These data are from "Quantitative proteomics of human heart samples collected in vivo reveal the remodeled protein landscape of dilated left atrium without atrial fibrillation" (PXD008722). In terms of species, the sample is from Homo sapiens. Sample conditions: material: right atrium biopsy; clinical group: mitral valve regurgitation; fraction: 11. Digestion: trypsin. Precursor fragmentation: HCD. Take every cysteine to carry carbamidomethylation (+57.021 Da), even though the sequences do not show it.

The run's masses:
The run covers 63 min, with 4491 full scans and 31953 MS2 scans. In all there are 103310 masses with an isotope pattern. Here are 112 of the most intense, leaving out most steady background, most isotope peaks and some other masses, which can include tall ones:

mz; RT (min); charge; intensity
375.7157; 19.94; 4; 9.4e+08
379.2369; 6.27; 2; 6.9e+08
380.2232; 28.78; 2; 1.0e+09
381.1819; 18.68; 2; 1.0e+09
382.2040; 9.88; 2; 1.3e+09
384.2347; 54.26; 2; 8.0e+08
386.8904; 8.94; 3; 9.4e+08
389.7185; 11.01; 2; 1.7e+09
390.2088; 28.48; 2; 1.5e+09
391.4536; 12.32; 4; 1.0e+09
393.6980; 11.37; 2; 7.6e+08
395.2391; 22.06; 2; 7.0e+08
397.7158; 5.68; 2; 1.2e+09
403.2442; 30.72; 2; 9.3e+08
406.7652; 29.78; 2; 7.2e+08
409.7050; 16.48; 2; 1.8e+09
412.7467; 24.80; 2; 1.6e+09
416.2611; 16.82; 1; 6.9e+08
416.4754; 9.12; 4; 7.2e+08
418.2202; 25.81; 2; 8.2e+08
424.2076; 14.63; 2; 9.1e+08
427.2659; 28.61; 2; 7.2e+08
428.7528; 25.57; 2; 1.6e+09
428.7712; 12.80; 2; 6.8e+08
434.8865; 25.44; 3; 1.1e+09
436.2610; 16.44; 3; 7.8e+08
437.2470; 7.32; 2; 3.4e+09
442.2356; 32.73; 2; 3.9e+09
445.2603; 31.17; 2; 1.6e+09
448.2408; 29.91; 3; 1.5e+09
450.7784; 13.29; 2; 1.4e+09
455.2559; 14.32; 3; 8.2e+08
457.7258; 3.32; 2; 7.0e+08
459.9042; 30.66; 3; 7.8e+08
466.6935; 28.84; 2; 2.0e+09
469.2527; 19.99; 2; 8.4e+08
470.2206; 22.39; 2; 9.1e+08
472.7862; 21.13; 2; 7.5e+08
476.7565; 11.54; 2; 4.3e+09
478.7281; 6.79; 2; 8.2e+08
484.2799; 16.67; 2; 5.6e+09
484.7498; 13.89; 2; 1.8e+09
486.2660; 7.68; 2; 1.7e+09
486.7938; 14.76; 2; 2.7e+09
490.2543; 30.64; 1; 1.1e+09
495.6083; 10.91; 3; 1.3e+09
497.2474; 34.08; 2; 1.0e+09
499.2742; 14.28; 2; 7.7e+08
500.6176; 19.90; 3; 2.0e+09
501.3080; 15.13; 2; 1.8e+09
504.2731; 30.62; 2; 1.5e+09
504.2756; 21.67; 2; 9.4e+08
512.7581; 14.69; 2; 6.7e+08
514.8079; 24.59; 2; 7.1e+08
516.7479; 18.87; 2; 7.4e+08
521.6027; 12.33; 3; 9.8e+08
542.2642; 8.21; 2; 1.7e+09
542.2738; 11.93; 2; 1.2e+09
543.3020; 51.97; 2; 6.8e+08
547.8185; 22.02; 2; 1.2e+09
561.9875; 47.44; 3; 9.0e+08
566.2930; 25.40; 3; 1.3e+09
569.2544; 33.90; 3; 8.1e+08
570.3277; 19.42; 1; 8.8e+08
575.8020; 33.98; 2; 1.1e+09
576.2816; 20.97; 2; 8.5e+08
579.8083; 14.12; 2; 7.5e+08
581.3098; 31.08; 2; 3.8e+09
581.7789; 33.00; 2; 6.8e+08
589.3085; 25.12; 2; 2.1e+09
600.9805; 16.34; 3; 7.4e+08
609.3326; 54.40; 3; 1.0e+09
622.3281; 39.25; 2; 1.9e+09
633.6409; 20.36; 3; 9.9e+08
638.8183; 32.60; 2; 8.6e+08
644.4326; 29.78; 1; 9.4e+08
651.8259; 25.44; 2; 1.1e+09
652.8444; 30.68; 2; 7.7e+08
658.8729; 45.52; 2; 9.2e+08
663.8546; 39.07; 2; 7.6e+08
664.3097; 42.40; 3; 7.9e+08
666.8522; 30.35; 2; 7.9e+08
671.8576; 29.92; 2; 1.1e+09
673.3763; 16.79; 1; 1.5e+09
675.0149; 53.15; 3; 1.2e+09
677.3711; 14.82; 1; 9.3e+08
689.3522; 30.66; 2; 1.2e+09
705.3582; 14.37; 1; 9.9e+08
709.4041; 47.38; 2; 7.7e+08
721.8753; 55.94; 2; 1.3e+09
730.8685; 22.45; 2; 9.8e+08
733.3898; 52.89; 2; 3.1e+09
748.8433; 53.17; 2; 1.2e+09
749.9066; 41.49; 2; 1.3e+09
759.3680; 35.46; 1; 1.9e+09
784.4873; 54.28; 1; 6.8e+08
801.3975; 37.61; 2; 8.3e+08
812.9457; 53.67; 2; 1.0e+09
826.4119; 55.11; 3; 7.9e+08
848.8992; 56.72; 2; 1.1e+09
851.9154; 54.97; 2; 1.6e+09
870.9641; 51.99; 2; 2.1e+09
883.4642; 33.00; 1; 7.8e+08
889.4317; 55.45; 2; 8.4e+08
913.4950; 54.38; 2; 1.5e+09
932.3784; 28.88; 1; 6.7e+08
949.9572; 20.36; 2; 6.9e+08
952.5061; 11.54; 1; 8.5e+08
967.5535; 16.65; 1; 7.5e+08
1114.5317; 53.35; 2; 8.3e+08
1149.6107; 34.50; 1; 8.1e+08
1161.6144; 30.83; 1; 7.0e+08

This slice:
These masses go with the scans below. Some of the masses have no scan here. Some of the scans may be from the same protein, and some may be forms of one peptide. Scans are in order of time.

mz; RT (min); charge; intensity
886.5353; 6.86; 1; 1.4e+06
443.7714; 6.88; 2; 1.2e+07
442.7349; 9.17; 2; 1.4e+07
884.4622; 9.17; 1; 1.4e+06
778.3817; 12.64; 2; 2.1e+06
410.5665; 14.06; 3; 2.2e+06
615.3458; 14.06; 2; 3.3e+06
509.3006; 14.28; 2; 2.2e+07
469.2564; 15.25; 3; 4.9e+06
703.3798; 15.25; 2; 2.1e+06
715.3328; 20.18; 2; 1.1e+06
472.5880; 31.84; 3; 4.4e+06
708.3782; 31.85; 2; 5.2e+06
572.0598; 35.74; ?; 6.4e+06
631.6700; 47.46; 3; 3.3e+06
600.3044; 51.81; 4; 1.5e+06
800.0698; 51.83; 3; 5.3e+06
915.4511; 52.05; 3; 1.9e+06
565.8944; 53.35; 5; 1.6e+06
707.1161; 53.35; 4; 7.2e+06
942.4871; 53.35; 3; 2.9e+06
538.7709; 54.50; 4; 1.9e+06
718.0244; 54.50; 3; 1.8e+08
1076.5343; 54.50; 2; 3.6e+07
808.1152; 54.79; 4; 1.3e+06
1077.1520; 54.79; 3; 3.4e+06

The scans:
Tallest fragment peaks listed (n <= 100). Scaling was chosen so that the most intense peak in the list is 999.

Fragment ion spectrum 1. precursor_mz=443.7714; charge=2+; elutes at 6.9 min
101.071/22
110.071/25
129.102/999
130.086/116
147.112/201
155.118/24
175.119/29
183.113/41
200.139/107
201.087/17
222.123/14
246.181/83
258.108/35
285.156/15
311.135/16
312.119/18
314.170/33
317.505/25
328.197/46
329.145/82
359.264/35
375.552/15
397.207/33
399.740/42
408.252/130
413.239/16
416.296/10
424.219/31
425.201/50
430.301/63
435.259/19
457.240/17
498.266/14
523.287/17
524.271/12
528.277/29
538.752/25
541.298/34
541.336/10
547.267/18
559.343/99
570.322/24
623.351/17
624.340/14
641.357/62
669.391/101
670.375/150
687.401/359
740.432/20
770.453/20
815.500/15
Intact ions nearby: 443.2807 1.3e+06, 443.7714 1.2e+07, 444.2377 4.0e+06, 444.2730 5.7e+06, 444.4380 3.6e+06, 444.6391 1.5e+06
Explained peaks:
- y1-H2O, 129.102
- y6, 687.401
- y1, 147.112
- y6-NH3, 670.375
- y7(2+), 408.252
- y1-NH3, 130.086
- b2, 200.139
- y6-H2O, 669.391
- y5, 559.343
- y2, 246.181
- internal-QEA, 329.145
- y4, 430.301
- b6, 641.357
- b3, 328.197
- y7-NH3(2+), 399.740
- b2-NH3, 183.113
- y3, 359.264
- internal-QE, 258.108
- internal-EAL, 314.170
- b5, 528.277
- imm Q, 101.071
- b7, 740.432
- parent-NH3(2+), 435.259
- b4, 457.240
- b6-H2O, 623.351
- internal-EA, 201.087
- internal-QEA-H2O, 311.135
- internal-EALV, 413.239
- y7, 815.500
- b6-NH3, 624.340
- y5-H2O, 541.336
Proposed sequence: AKQEALVK (99%)

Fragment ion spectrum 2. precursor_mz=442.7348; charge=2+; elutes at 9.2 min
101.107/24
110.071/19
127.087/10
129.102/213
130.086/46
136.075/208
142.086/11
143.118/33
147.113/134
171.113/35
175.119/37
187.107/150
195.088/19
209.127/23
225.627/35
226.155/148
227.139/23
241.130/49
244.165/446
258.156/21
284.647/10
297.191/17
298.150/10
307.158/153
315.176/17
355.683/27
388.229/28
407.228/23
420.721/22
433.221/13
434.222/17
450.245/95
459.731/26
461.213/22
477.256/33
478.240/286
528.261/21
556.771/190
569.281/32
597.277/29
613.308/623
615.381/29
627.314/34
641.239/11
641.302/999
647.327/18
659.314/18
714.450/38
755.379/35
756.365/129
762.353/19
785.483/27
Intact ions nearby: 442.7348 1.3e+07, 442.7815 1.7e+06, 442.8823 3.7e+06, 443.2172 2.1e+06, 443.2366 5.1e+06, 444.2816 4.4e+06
Explained peaks:
- b5, 641.302
- a5, 613.308
- y2, 244.165
- b4, 478.240
- y1-H2O, 129.102
- imm Y, 136.075
- y2-H2O, 226.155
- y1, 147.113
- a4, 450.245
- b2-NH3, 241.130
- y1-NH3, 130.086
- y5, 627.314
- imm K, 101.107
- y2-NH3, 227.139
- y3, 407.228
- b4-NH3, 461.213
- b2, 258.156
- parent-NH3(2+), 434.222
- b3, 315.176
- b3-NH3, 298.150
Proposed sequence: TRGYYPK (99%)

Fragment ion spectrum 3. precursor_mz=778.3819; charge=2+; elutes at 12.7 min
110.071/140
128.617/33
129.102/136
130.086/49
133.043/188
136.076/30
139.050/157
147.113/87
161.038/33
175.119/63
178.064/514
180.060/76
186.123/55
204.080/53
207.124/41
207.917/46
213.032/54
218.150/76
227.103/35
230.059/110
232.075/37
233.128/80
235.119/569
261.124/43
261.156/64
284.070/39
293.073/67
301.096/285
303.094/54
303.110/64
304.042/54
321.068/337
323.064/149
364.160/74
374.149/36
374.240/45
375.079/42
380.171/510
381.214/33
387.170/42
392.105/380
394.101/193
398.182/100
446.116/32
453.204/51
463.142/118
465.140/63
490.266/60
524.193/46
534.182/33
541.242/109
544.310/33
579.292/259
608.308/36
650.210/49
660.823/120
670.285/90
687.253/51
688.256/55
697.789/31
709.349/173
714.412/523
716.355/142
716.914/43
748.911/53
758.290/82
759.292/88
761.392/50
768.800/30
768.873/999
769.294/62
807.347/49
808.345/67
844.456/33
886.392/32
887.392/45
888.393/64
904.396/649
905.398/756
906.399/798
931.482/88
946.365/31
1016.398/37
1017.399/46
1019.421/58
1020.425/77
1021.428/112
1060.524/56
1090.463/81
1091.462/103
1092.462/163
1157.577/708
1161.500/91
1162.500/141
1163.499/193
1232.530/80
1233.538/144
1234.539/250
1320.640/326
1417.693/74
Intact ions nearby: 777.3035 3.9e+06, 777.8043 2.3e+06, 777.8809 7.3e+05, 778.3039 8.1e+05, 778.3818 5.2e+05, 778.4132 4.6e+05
Explained peaks:
- parent-H2O(2+), 768.873
- y10, 1157.577
- b2, 235.119
- b3-H2O, 380.171
- y11, 1320.640
- y10(2+), 579.292
- y12(2+), 709.349
- y6, 716.355
- imm H, 110.071
- y11(2+), 660.823
- b3, 398.182
- y8, 931.482
- y12, 1417.693
- y1, 175.119
- y4, 490.266
- y9, 1060.524
- a2, 207.124
- y7, 844.456
- imm Y, 136.076
Proposed sequence: HPYPESKPEEVSR with an M+1 precursor (99%)

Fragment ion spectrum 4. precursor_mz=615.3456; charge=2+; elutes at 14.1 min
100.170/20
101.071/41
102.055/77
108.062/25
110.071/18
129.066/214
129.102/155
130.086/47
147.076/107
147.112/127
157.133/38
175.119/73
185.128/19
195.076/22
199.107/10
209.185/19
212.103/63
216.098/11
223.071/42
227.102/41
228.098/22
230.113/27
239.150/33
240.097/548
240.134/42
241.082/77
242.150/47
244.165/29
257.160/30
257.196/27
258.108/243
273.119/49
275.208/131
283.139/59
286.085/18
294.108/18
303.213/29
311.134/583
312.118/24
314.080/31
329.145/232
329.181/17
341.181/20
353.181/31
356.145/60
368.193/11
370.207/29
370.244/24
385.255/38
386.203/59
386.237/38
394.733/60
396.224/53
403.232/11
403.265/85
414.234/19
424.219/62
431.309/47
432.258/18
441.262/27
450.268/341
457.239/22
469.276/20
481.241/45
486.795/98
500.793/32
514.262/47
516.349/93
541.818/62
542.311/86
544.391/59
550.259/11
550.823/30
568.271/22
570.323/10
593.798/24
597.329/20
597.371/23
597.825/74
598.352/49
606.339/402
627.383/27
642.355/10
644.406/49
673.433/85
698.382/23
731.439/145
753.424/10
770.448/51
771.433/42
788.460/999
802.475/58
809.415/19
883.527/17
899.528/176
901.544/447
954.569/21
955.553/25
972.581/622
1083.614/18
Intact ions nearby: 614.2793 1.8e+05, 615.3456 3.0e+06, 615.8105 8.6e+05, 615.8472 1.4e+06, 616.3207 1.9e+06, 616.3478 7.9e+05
Explained peaks:
- y6, 788.460
- y8, 972.581
- b3-H2O, 311.134
- b2-H2O, 240.097
- y7, 901.544
- parent-H2O(2+), 606.339
- b2, 258.108
- b3, 329.145
- y1-H2O, 129.102
- y1, 147.112
- y8(2+), 486.795
- y9-H2O(2+), 542.311
- b2-NH3, 241.082
- imm E, 102.055
- b4-H2O, 424.219
- y6(2+), 394.733
- y6-H2O, 770.448
- y1-NH3, 130.086
- y6-NH3, 771.433
- a1, 101.071
- internal-AL-CO, 157.133
- a2, 230.113
- y8-NH3, 955.553
- b3-NH3, 312.118
- y8-H2O, 954.569
- internal-AL, 185.128
- y3, 432.258
- y9-H2O, 1083.614
- y7-H2O, 883.527
Proposed sequence: QEALVKEREK (90%)

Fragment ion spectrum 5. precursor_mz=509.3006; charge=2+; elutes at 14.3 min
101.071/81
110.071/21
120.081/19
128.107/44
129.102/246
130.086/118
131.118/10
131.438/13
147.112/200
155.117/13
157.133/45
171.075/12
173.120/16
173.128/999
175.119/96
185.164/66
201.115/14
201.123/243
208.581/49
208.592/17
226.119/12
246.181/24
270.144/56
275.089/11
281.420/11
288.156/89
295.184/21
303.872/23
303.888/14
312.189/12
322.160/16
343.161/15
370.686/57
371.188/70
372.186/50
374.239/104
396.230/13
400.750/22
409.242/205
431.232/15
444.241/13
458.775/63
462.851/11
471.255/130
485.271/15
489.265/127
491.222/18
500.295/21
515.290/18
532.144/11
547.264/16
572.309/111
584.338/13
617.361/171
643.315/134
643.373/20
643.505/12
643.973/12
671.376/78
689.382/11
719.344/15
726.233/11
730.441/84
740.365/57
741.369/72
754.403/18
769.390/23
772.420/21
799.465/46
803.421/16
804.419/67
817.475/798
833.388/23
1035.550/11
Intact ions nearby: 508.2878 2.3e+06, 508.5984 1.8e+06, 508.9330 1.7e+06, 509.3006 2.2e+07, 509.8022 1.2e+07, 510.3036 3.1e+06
Explained peaks:
- a2, 173.128
- y8, 817.475
- y1-H2O, 129.102
- b2, 201.123
- y8(2+), 409.242
- y1, 147.112
- y6, 617.361
- y5-H2O, 471.255
- y5, 489.265
- y1-NH3, 130.086
- y4, 374.239
- b3, 288.156
- y7, 730.441
- y9(2+), 458.775
- b3-H2O, 270.144
- internal-KDGA, 372.186
- y8-H2O, 799.465
- y2, 246.181
- parent-H2O(2+), 500.295
- b8, 772.420
- b8-H2O, 754.403
- internal-DGAV, 343.161
- internal-SLKD, 444.241
Proposed sequence: TVSLKDGAVK (99%)

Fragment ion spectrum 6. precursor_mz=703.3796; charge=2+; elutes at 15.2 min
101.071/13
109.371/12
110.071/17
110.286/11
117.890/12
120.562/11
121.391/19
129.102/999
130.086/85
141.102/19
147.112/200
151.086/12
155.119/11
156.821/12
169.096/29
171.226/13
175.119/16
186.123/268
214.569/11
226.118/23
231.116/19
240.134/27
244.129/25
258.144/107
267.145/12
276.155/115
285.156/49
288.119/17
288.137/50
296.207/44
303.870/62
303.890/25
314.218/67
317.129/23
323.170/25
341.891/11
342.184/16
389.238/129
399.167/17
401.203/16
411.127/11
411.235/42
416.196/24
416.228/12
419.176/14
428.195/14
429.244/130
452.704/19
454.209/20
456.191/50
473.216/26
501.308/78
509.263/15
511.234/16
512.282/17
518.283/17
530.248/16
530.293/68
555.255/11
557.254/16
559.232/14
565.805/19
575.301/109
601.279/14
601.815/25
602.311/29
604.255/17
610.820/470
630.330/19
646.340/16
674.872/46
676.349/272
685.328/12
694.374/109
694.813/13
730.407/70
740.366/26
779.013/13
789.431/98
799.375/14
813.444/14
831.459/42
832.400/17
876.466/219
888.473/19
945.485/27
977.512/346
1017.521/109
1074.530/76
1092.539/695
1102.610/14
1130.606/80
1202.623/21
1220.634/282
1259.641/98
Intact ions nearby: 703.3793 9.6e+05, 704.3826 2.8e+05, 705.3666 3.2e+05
Explained peaks:
- y1-H2O, 129.102
- y10, 1092.539
- y11(2+), 610.820
- y9, 977.512
- y11, 1220.634
- y6, 676.349
- b2, 186.123
- y8, 876.466
- y1, 147.112
- b4, 429.244
- y3, 389.238
- y2, 276.155
- parent-H2O(2+), 694.374
- b10, 1017.521
- y5, 575.301
- y2-H2O, 258.144
- b12, 1259.641
- y7, 789.431
- y1-NH3, 130.086
- b11, 1130.606
- y10-H2O, 1074.530
- b7, 730.407
- b5, 530.293
- b3, 314.218
- y12(2+), 674.872
- b3-H2O, 296.207
- b8, 831.459
- b4-H2O, 411.235
- b2-NH3, 169.096
- y11-NH3(2+), 602.311
- internal-KD, 244.129
- y11-H2O(2+), 601.815
- y11-H2O, 1202.623
- b9, 888.473
- b11(2+), 565.805
- b12(2+), 630.330
- y4, 518.283
- internal-TGE, 288.119
- b5-H2O, 512.282
- internal-ITGE, 401.203
- b10(2+), 509.263
- b8-H2O, 813.444
- a11, 1102.610
- b8(2+), 416.228
Proposed sequence: GKKDTSITGELEK (99%)

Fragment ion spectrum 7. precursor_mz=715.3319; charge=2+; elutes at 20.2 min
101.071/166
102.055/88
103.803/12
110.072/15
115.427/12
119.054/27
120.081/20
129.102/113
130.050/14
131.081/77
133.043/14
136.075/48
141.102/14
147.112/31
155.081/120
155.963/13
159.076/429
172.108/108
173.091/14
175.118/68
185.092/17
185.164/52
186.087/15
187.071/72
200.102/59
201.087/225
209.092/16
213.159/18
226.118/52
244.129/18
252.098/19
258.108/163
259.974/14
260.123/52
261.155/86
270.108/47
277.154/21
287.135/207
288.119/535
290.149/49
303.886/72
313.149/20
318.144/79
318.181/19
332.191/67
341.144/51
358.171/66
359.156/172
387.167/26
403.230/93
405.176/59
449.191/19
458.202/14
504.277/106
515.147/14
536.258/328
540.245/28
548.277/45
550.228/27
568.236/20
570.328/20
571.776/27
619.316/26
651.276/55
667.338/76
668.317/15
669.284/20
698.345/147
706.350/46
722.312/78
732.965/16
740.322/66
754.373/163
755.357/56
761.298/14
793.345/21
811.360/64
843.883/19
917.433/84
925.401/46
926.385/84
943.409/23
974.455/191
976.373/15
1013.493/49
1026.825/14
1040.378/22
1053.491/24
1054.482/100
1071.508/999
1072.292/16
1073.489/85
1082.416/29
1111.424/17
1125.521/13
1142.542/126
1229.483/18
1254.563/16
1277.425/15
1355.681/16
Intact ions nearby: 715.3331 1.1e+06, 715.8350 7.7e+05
Explained peaks:
- y10, 1071.508
- b3, 288.119
- b2, 159.076
- y10(2+), 536.258
- internal-Q[+0.9840]A, 201.087
- y9, 974.455
- b4, 359.156
- y7, 754.373
- internal-GQ[+0.9840]A, 258.108
- y11, 1142.542
- internal-PG, 155.081
- y1-H2O, 129.102
- y5, 504.277
- y10-NH3, 1054.482
- y4, 403.230
- y2, 261.155
- b9, 926.385
- y8, 917.433
- internal-PGY, 318.144
- a2, 131.081
- y6, 667.338
- internal-GQ[+0.9840], 187.071
- y3, 332.191
- internal-TAAN, 358.171
- internal-PGYS, 405.176
- a3, 260.123
- internal-APG, 226.118
- b4-H2O, 341.144
- imm Y, 136.075
- b3-H2O, 270.108
- y1, 147.112
- y11(2+), 571.776
- y10-H2O, 1053.491
- internal-PGYSY, 568.236
- internal-PGYSYT, 669.284
- y2-NH3, 244.129
- y12-NH3, 1254.563
- internal-AN, 186.087
- internal-TA, 173.091
- y11-NH3, 1125.521
Proposed sequence: TGQ[+0.9840]APGYSYTAANK (99%)

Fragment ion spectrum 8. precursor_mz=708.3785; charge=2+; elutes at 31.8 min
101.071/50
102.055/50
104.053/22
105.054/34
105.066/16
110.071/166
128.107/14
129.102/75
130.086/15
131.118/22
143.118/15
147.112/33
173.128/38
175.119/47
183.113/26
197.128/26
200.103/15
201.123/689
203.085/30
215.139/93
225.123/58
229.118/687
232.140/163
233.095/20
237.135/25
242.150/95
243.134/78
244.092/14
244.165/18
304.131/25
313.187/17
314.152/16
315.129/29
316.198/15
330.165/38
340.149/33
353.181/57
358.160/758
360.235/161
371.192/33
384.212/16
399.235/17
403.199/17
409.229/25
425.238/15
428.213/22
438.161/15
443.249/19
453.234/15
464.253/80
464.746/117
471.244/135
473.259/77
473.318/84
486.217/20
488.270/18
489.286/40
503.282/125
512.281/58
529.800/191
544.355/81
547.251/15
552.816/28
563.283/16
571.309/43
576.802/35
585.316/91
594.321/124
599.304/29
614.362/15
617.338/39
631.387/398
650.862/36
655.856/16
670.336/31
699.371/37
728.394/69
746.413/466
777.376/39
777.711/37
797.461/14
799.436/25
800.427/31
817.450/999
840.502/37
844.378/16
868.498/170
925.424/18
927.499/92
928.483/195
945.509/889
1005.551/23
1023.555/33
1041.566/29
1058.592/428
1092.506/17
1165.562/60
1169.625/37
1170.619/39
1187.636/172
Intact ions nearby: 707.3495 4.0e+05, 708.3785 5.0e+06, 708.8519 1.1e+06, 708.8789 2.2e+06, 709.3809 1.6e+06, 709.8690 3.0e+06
Explained peaks:
- y8, 817.450
- y9, 945.509
- b3, 358.160
- a2, 201.123
- b2, 229.118
- y7, 746.413
- y10, 1058.592
- y6, 631.387
- y9-NH3, 928.483
- y10(2+), 529.800
- y11, 1187.636
- y2, 232.140
- y3, 360.235
- b4, 471.244
- y11(2+), 594.321
- y9-NH3(2+), 464.746
- internal-LQ, 242.150
- internal-LE-CO, 215.139
- y9-H2O, 927.499
- y11-H2O(2+), 585.316
- y4, 473.318
- y5, 544.355
- y9-H2O(2+), 464.253
- internal-LE, 243.134
- y9(2+), 473.259
- internal-LE-H2O, 225.123
- internal-ELQ-H2O, 353.181
- imm Q, 101.071
- imm E, 102.055
- y1, 175.119
- a5, 571.309
- y11-NH3, 1170.619
- a3, 330.165
- parent-H2O(2+), 699.371
- y11-H2O, 1169.625
- y12(2+), 650.862
- internal-ELQ, 371.192
- b3-H2O, 340.149
- b6, 670.336
- y8-NH3, 800.427
- b5, 599.304
- internal-QAD, 315.129
- y10-NH3, 1041.566
- y8(2+), 409.229
- y8-H2O, 799.436
- internal-LQAD, 428.213
- a4, 443.249
- b9-H2O, 925.424
- internal-LQA, 313.187
- y6-NH3, 614.362
- internal-QA, 200.103
- b4-H2O, 453.234
- y6(2+), 316.198
Proposed sequence: DLELQADSAIKGR (99%)

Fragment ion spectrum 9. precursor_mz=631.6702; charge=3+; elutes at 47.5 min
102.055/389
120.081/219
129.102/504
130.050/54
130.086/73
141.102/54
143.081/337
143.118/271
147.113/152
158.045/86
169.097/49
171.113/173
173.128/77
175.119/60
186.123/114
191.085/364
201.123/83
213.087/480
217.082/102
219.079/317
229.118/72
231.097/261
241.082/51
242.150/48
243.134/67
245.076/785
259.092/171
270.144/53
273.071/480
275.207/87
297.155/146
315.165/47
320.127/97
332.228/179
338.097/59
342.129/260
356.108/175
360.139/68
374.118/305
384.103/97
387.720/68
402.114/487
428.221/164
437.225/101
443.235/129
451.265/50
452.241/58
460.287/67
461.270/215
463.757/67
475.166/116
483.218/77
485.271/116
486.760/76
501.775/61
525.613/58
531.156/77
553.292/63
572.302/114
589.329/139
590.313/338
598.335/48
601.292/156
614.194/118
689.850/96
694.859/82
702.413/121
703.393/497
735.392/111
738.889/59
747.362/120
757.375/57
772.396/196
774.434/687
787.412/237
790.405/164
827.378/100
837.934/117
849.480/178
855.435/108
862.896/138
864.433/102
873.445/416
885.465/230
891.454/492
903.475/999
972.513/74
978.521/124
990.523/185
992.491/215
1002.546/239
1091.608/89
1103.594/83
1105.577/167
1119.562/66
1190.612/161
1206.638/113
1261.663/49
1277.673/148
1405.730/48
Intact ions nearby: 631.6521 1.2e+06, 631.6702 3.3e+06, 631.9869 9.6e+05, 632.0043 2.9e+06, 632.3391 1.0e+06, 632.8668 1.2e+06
Explained peaks:
- y8, 903.475
- y7, 774.434
- y1-H2O, 129.102
- y6, 703.393
- b8, 891.454
- b8-H2O, 873.445
- imm E, 102.055
- y5, 590.313
- y9, 1002.546
- y8-H2O, 885.465
- imm F, 120.081
- y4, 461.270
- b7-H2O, 772.396
- b9, 990.523
- y3, 332.228
- b7, 790.405
- b11, 1190.612
- y1, 147.113
- internal-EGK-H2O, 297.155
- y8-H2O(2+), 443.235
- b4, 485.271
- y5-H2O, 572.302
- b8-H2O(2+), 437.225
- y2, 275.207
- y10, 1103.594
- b9-H2O(2+), 486.760
- b9-H2O, 972.513
- y1-NH3, 130.086
- y7(2+), 387.720
- b10, 1119.562
- y9(2+), 501.775
- y8(2+), 452.241
- y12, 1261.663
- internal-EGK, 315.165
Proposed sequence: KLQDFASTVEALEEGKK (99%)
Further peaks fit a co-eluting peptide: AVACDCLLQEHFYLR [z=3] - b2 171.113, y1 175.119, b3 242.150, y3 451.265, y4 598.335, y5 735.392, y6 864.433, y7 992.491, y8 1105.577

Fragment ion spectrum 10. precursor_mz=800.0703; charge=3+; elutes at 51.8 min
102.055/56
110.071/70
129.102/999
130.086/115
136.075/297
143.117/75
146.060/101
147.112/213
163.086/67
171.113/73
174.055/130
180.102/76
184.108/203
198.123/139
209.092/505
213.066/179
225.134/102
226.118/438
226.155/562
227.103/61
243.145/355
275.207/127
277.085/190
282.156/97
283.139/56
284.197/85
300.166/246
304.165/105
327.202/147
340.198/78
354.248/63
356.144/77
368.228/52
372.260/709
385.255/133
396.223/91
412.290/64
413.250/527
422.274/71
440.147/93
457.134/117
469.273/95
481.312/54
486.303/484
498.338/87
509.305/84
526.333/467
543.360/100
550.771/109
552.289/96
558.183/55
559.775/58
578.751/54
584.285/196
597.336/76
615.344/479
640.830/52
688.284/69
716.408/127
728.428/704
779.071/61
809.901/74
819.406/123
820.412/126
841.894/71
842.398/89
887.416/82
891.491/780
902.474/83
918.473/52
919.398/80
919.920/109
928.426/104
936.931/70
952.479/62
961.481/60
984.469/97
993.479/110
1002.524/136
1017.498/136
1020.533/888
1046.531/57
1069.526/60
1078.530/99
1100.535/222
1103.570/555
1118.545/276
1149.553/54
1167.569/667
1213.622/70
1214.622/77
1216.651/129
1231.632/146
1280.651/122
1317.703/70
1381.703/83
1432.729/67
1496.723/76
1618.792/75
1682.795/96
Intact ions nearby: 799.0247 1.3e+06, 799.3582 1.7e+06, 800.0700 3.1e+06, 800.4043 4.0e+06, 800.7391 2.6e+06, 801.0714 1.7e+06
Explained peaks:
- y1-H2O, 129.102
- y8, 1020.533
- y7, 891.491
- y3, 372.260
- y6, 728.428
- y9, 1167.569
- internal-PK, 226.155
- y9-CH4SO, 1103.570
- b4, 413.250
- y4, 486.303
- y5, 615.344
- b5, 526.333
- b2-NH3, 226.118
- b2, 243.145
- imm Y, 136.075
- b10, 1118.545
- b3, 300.166
- b10-H2O, 1100.535
- y1, 147.112
- y9(2+), 584.285
- internal-M[+15.9949]E, 277.085
- b11, 1231.632
- b4-H2O(2+), 198.123
- y8-H2O, 1002.524
- b9, 1017.498
- a4, 385.255
- y10-CH4SO, 1216.651
- y2, 275.207
- b6, 716.408
- y10, 1280.651
- y1-NH3, 130.086
- y16(2+), 993.479
- b10-H2O(2+), 550.771
- internal-IW[+3.9949], 304.165
- y15-NH3(2+), 928.426
- b2-H2O, 225.134
- y18(2+), 1078.530
- b3-H2O, 282.156
- y16-H2O(2+), 984.469
- y9-CH4SO(2+), 552.289
- y14, 1682.795
- y4-NH3, 469.273
- internal-M[+15.9949]EY, 440.147
- b4-NH3, 396.223
- y14(2+) 13C, 842.398
- a5, 498.338
- internal-GII, 284.197
- b5-NH3, 509.305
- b8, 902.474
- y11, 1381.703
- internal-NPK, 340.198
- b11-H2O 13C, 1214.622
- y12, 1496.723
- y5-H2O, 597.336
- y14-CH4SO, 1618.792
- internal-GI-CO, 143.117
- y14-CH4SO(2+), 809.901
- internal-GI, 171.113
- y14(2+), 841.894
- y11-CH4SO, 1317.703
- b11-H2O, 1213.622
- y15(2+), 936.931
- y12-CH4SO, 1432.729
- internal-KGII, 412.290
- y3-H2O, 354.248
- y18-H2O(2+), 1069.526
- y16-CH4SO(2+), 961.481
- b10(2+), 559.775
- y18-CH4SO(2+), 1046.531
- b3-NH3, 283.139
- imm E, 102.055
- y9-H2O, 1149.553
- y10(2+), 640.830
Proposed sequence: NKGIIW[+3.9949]GEDTLM[+15.9949]EYLENPKK (90%)

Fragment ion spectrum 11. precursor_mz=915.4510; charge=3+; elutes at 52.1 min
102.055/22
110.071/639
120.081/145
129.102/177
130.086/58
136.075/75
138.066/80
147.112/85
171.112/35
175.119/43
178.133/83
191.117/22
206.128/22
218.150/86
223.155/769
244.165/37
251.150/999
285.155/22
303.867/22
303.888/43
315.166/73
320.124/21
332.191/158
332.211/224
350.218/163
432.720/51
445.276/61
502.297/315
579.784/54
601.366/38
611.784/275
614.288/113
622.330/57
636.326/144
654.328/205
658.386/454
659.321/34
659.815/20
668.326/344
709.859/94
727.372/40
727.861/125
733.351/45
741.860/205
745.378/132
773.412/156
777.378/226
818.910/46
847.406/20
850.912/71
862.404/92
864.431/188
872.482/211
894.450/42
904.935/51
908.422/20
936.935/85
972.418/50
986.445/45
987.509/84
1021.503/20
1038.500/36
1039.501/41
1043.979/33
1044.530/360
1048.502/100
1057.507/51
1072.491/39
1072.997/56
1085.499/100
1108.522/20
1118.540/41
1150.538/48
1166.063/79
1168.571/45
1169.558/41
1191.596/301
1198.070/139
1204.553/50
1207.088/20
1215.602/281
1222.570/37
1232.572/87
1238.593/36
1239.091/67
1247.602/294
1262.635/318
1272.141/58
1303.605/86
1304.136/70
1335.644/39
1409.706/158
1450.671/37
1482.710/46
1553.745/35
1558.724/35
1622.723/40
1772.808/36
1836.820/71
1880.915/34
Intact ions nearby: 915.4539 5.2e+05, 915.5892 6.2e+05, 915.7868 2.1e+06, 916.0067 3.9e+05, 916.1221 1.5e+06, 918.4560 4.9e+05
Explained peaks:
- b2, 251.150
- a2, 223.155
- imm H, 110.071
- y7, 658.386
- y11, 1044.530
- b12(2+), 668.326
- y13, 1262.635
- y5, 502.297
- y12, 1191.596
- y24(2+), 1247.602
- y24-CH4SO(2+), 1215.602
- b11(2+), 611.784
- b14(2+), 777.378
- b3-H2O, 332.211
- y9, 872.482
- b13(2+), 741.860
- b8, 864.431
- y1-H2O, 129.102
- b3, 350.218
- y14, 1409.706
- y3, 332.191
- y8, 773.412
- imm F, 120.081
- y23(2+), 1198.070
- y2, 218.150
- b17(2+), 936.935
- y1, 147.112
- y10, 987.509
- y23-CH4SO(2+), 1166.063
- y3-NH3, 315.166
- b15(2+), 850.912
- y25(2+), 1304.136
- y24-NH3(2+), 1239.091
- y4, 445.276
- y1-NH3, 130.086
- y25-CH4SO(2+), 1272.141
- b20(2+) 13C, 1072.997
- b8(2+), 432.720
- b11-H2O, 1204.553
- b22(2+), 1150.538
- b13, 1482.710
- b13-NH3(2+), 733.351
- y22(2+), 1169.558
- b12, 1335.644
- b20(2+), 1072.491
- y6, 601.366
- b11, 1222.570
- y24-H2O(2+), 1238.593
- b14, 1553.745
- internal-GI, 171.112
- b12-H2O(2+), 659.321
- y18, 1880.915
- b19(2+), 1043.979
- internal-GIN, 285.155
- imm E, 102.055
- internal-FGD, 320.124
- b8-NH3, 847.406
- b12-NH3(2+), 659.815
- b10, 1108.522
- b23(2+), 1207.088
Proposed sequence: HLVGGERDPM[+15.9949]NLFAFGDVDGVGINAK (99%)

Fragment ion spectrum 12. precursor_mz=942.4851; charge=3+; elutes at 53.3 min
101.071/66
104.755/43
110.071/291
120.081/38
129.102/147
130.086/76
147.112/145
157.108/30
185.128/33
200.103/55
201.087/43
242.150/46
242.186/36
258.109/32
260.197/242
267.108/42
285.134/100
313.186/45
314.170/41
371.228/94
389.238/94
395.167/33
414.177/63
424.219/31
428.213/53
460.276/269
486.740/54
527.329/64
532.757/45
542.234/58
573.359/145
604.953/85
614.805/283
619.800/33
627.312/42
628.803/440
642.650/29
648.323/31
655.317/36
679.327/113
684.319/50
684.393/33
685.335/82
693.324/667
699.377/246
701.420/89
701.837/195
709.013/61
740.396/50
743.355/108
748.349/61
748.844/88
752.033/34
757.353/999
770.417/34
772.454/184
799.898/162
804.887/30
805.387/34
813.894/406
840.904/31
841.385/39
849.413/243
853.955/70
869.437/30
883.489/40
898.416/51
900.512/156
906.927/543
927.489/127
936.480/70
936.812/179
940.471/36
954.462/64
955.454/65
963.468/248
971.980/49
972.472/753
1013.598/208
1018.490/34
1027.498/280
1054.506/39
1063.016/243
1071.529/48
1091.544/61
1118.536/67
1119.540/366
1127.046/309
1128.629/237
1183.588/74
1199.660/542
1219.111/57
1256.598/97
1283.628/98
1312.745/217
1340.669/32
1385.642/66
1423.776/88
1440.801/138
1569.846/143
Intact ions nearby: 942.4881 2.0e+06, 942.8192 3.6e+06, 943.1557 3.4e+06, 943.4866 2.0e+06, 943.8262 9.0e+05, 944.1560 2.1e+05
Explained peaks:
- b13(2+), 757.353
- b9, 972.472
- b12(2+), 693.324
- b16(2+), 906.927
- y11, 1199.660
- b11(2+), 628.803
- b14(2+), 813.894
- b10, 1119.540
- b20(2+), 1127.046
- imm H, 110.071
- b18(2+), 1027.498
- y4, 460.276
- b17(2+), 963.468
- b6, 699.377
- b15(2+), 849.413
- b19(2+), 1063.016
- y2, 260.197
- y10, 1128.629
- y12, 1312.745
- y9, 1013.598
- y7, 772.454
- parent-NH3(3+), 936.812
- y8, 900.512
- y1-H2O, 129.102
- y1, 147.112
- y5, 573.359
- y14, 1569.846
- y13, 1440.801
- y16(2+), 927.489
- internal-FH, 285.134
- b23(2+), 1283.628
- b11, 1256.598
- y3, 389.238
- y3-H2O, 371.228
- y6, 701.420
- b13-NH3(2+), 748.844
- y13-NH3, 1423.776
- y1-NH3, 130.086
- b21(2+), 1183.588
- parent-H2O(3+), 936.480
- y15(2+), 853.955
- b20-NH3(2+), 1118.536
- b12, 1385.642
- imm Q, 101.071
- b9-NH3, 955.454
- b9-H2O, 954.462
- b4, 527.329
- internal-FHE, 414.177
- a10, 1091.544
- b13-H2O(2+), 748.349
- internal-FHEQ, 542.234
- b22(2+), 1219.111
- internal-QA, 200.103
- b9(2+), 486.740
- internal-QIAD, 428.213
- b16-NH3(2+), 898.416
- b12-H2O(2+), 684.319
- internal-QI, 242.150
- internal-QIA, 313.186
- internal-AE, 201.087
- internal-HE, 267.108
- internal-IAE, 314.170
- y8-NH3, 883.489
- b19-NH3(2+), 1054.506
- imm F, 120.081
- y2-H2O, 242.186
- b7, 770.417
- b18-H2O(2+), 1018.490
- b14-NH3(2+), 805.387
- internal-IA, 185.128
- b11-H2O(2+), 619.800
- internal-HEQ, 395.167
- y6-NH3, 684.393
- internal-EQ, 258.109
- b15-NH3(2+), 840.904
- b14-H2O(2+), 804.887
Proposed sequence: RKLEGDASDFHEQIADLQAQIAELK (99%)

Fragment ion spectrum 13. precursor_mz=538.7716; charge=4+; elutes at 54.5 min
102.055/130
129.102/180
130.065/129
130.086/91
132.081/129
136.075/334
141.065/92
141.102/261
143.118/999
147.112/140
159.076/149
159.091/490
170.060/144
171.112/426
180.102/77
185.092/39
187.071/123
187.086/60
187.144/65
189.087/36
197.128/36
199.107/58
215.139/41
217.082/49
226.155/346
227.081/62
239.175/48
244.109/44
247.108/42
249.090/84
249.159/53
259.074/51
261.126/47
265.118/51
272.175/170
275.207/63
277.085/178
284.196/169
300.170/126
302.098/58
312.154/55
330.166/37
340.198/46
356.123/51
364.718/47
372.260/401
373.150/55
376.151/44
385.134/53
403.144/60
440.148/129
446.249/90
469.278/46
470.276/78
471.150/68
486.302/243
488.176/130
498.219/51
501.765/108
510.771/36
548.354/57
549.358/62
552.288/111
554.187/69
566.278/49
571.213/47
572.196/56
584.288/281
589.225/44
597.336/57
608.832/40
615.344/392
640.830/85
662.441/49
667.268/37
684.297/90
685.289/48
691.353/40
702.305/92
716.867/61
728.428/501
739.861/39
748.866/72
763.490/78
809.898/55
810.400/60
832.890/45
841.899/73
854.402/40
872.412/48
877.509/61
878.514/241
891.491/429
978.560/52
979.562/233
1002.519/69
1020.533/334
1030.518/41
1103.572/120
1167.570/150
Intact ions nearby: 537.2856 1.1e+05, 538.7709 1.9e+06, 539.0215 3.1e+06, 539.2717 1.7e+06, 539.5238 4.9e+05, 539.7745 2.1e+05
Compared with scan 10, the neutral mass is about 246.13 Da lighter. The peaks in common include scan 10's y5, y6, y7, y8, y9, y9(2+), y10(2+) and y14(2+). Moved by the same mass: that scan's b6 to 470.276 (b4 here), b10 to 872.412 (b8 here).
Explained peaks:
- a2, 143.118
- y6, 728.428
- imm W, 159.091
- y7, 891.491
- b2, 171.112
- y3, 372.260
- y5, 615.344
- internal-PK, 226.155
- y8, 1020.533
- imm Y, 136.075
- y9(2+), 584.288
- y4, 486.302
- y1-H2O, 129.102
- internal-M[+15.9949]E, 277.085
- internal-IW-CO, 272.175
- b3, 284.196
- y9, 1167.570
- internal-GE-CO, 159.076
- y1, 147.112
- imm E, 102.055
- internal-WGED, 488.176
- internal-M[+15.9949]EY, 440.148
- internal-IW, 300.170
- internal-GE, 187.071
- y9-CH4SO, 1103.572
- y9-CH4SO(2+), 552.288
- y8-H2O(2+), 501.765
- y1-NH3, 130.086
- y7(2+), 446.249
- y10(2+), 640.830
- internal-M[+15.9949]E-CO, 249.090
- b4, 470.276
- y14(2+), 841.899
- y12(2+), 748.866
- y8-H2O, 1002.519
- internal-TL-CO, 187.144
- y2, 275.207
- y12-CH4SO(2+), 716.867
- internal-GEDT, 403.144
- y14-CH4SO(2+) 13C, 810.400
- internal-GED, 302.098
- y5-H2O, 597.336
- internal-WGE, 373.150
- y14-CH4SO(2+), 809.898
- internal-DTL-H2O, 312.154
- internal-M[+15.9949]E-H2O, 259.074
- internal-DT, 217.082
- b8, 872.412
- y6(2+), 364.718
- internal-LM[+15.9949], 261.126
- y4-NH3, 469.278
- internal-NPK, 340.198
- y14-H2O(2+), 832.890
- internal-WG, 244.109
- internal-TL, 215.139
- y10-CH4SO(2+), 608.832
- y11(2+), 691.353
- b8-H2O, 854.402
- y12-H2O(2+), 739.861
- internal-DTL, 330.166
- internal-TL-H2O, 197.128
- internal-DT-CO, 189.087
- y8(2+), 510.771
Proposed sequence: GIIWGEDTLM[+15.9949]EYLENPKK (99%)

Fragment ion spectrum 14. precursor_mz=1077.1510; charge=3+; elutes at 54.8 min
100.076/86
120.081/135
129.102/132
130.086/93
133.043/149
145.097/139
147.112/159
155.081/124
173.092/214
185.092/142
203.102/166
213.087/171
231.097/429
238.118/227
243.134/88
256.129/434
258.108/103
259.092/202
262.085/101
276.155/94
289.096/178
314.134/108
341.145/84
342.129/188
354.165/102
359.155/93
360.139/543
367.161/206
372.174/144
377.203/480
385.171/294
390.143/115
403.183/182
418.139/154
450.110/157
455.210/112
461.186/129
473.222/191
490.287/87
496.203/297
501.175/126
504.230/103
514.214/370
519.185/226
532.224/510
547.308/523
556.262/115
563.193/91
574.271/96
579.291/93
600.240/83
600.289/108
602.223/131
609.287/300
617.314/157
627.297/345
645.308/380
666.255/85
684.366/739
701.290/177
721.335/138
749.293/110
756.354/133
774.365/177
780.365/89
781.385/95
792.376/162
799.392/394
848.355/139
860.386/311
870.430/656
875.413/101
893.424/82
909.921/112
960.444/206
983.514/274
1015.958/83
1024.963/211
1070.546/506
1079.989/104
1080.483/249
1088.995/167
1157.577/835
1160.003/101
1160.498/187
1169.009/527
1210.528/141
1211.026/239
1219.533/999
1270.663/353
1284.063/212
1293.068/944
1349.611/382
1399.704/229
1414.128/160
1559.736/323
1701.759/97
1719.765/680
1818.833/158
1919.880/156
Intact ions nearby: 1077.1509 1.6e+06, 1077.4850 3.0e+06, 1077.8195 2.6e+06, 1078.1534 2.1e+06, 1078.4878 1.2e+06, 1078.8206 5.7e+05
Explained peaks:
- y21(2+), 1219.533
- y22(2+), 1293.068
- y11, 1157.577
- y6, 684.366
- y15, 1719.765
- y8, 870.430
- internal-TEE, 360.139
- y20(2+), 1169.009
- y5, 547.308
- b5, 532.224
- y10, 1070.546
- y3, 377.203
- b3-H2O, 256.129
- internal-TE, 231.097
- y7, 799.392
- y23(2+), 1349.611
- b6, 645.308
- b5-H2O, 514.214
- y12, 1270.663
- b6-H2O, 627.297
- y14, 1559.736
- y15(2+), 860.386
- b4-H2O, 385.171
- y9, 983.514
- y19-NH3(2+), 1080.483
- y21-NH3(2+), 1211.026
- y13, 1399.704
- internal-TCQE, 519.185
- b2, 173.092
- y22-H2O(2+), 1284.063
- y18(2+), 1024.963
- y17(2+), 960.444
- internal-EE, 259.092
- internal-TEEL, 473.222
- internal-TEE-H2O, 342.129
- y20-NH3(2+), 1160.498
- b4, 403.183
- internal-CQ, 289.096
- b7-H2O, 774.365
- internal-TE-H2O, 213.087
- y19(2+), 1088.995
- internal-TT, 203.102
- b7, 792.376
- y24(2+), 1414.128
- y1, 147.112
- y16, 1818.833
- a6, 617.314
- internal-CCE, 450.110
- y17, 1919.880
- internal-CQE, 418.139
- imm C(cam), 133.043
- internal-EEL, 372.174
- internal-TT-H2O, 185.092
- y21-H2O(2+), 1210.528
- a2, 145.097
- imm F, 120.081
- y1-H2O, 129.102
- internal-TTEE, 461.186
- b2-H2O, 155.081
- internal-TCQ, 390.143
- y16(2+), 909.921
- y19-H2O(2+), 1079.989
- a5, 504.230
- internal-QE, 258.108
- internal-EEL-H2O, 354.165
- internal-TC, 262.085
- b8-H2O, 875.413
- y20-H2O(2+), 1160.003
- y15-H2O, 1701.759
- y7-H2O, 781.385
- y2, 276.155
- internal-QET, 359.155
- y11(2+), 579.291
- y1-NH3, 130.086
- internal-CCEL, 563.193
- y14(2+), 780.365
- internal-EL, 243.134
- y4, 490.287
- internal-QET-H2O, 341.145
- y18-H2O(2+), 1015.958
- b8, 893.424
Proposed sequence: ATTEELFTCQETVCCELSSLADHGITEK (99%)

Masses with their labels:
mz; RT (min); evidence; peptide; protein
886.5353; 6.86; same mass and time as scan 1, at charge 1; AKQEALVK; FAM50A
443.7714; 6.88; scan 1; AKQEALVK; FAM50A
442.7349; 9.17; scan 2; TRGYYPK; RTCA
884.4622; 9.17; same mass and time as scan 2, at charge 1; TRGYYPK; RTCA
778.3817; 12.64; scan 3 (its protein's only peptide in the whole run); HPYPESKPEEVSR with an M+1 precursor; PPP1R3A (rests on one peptide)
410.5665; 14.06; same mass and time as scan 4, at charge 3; QEALVKEREK; FAM50A
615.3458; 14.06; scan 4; QEALVKEREK; FAM50A
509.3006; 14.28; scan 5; TVSLKDGAVK; NHLRC2
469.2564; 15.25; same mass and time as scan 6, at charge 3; GKKDTSITGELEK; MYH11
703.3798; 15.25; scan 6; GKKDTSITGELEK; MYH11
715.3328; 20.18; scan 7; TGQ[+0.9840]APGYSYTAANK; CYCS
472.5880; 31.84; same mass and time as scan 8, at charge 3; DLELQADSAIKGR; MYH11
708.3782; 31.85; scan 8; DLELQADSAIKGR; MYH11
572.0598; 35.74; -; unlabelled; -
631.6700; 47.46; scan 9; KLQDFASTVEALEEGKK; MYH11
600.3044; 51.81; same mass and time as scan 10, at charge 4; NKGIIW[+3.9949]GEDTLM[+15.9949]EYLENPKK; CYCS
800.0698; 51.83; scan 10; NKGIIW[+3.9949]GEDTLM[+15.9949]EYLENPKK; CYCS
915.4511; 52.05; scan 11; HLVGGERDPM[+15.9949]NLFAFGDVDGVGINAK; NHLRC2
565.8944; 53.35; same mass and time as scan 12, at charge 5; RKLEGDASDFHEQIADLQAQIAELK; MYH11
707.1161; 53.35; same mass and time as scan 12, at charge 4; RKLEGDASDFHEQIADLQAQIAELK; MYH11
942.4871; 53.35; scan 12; RKLEGDASDFHEQIADLQAQIAELK; MYH11
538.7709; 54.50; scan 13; GIIWGEDTLM[+15.9949]EYLENPKK; CYCS
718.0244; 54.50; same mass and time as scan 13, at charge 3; GIIWGEDTLM[+15.9949]EYLENPKK; CYCS
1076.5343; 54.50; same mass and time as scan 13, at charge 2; GIIWGEDTLM[+15.9949]EYLENPKK; CYCS
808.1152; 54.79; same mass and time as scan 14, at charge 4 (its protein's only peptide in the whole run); ATTEELFTCQETVCCELSSLADHGITEK; PPP1R3A (rests on one peptide)
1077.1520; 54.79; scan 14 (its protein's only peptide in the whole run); ATTEELFTCQETVCCELSSLADHGITEK; PPP1R3A (rests on one peptide)

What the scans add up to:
- Scans 1 and 4: 2 peptides of Protein FAM50A (FAM50A, Q14320). These scans cover residues 75-86 of its 339 residues.
- Scans 3 and 14: 2 peptides of Protein phosphatase 1 regulatory subunit 3A (PPP1R3A, Q16821). These scans cover residues 697-724 and 966-978 of its 1122 residues.
- Scans 5 and 11: 2 peptides of NHL repeat-containing protein 2 (NHLRC2, Q8NBF2). These scans cover residues 438-473 of its 726 residues.
- Scans 6, 8, 9 and 12: 4 peptides of Myosin-11 (MYH11, P35749). These scans cover residues 204-216, 1058-1082, 1379-1395 and 1628-1640 of its 1972 residues.
- Scans 7, 10 and 13: 3 peptides of Cytochrome c (CYCS, P99999). These scans cover residues 41-74 of its 105 residues.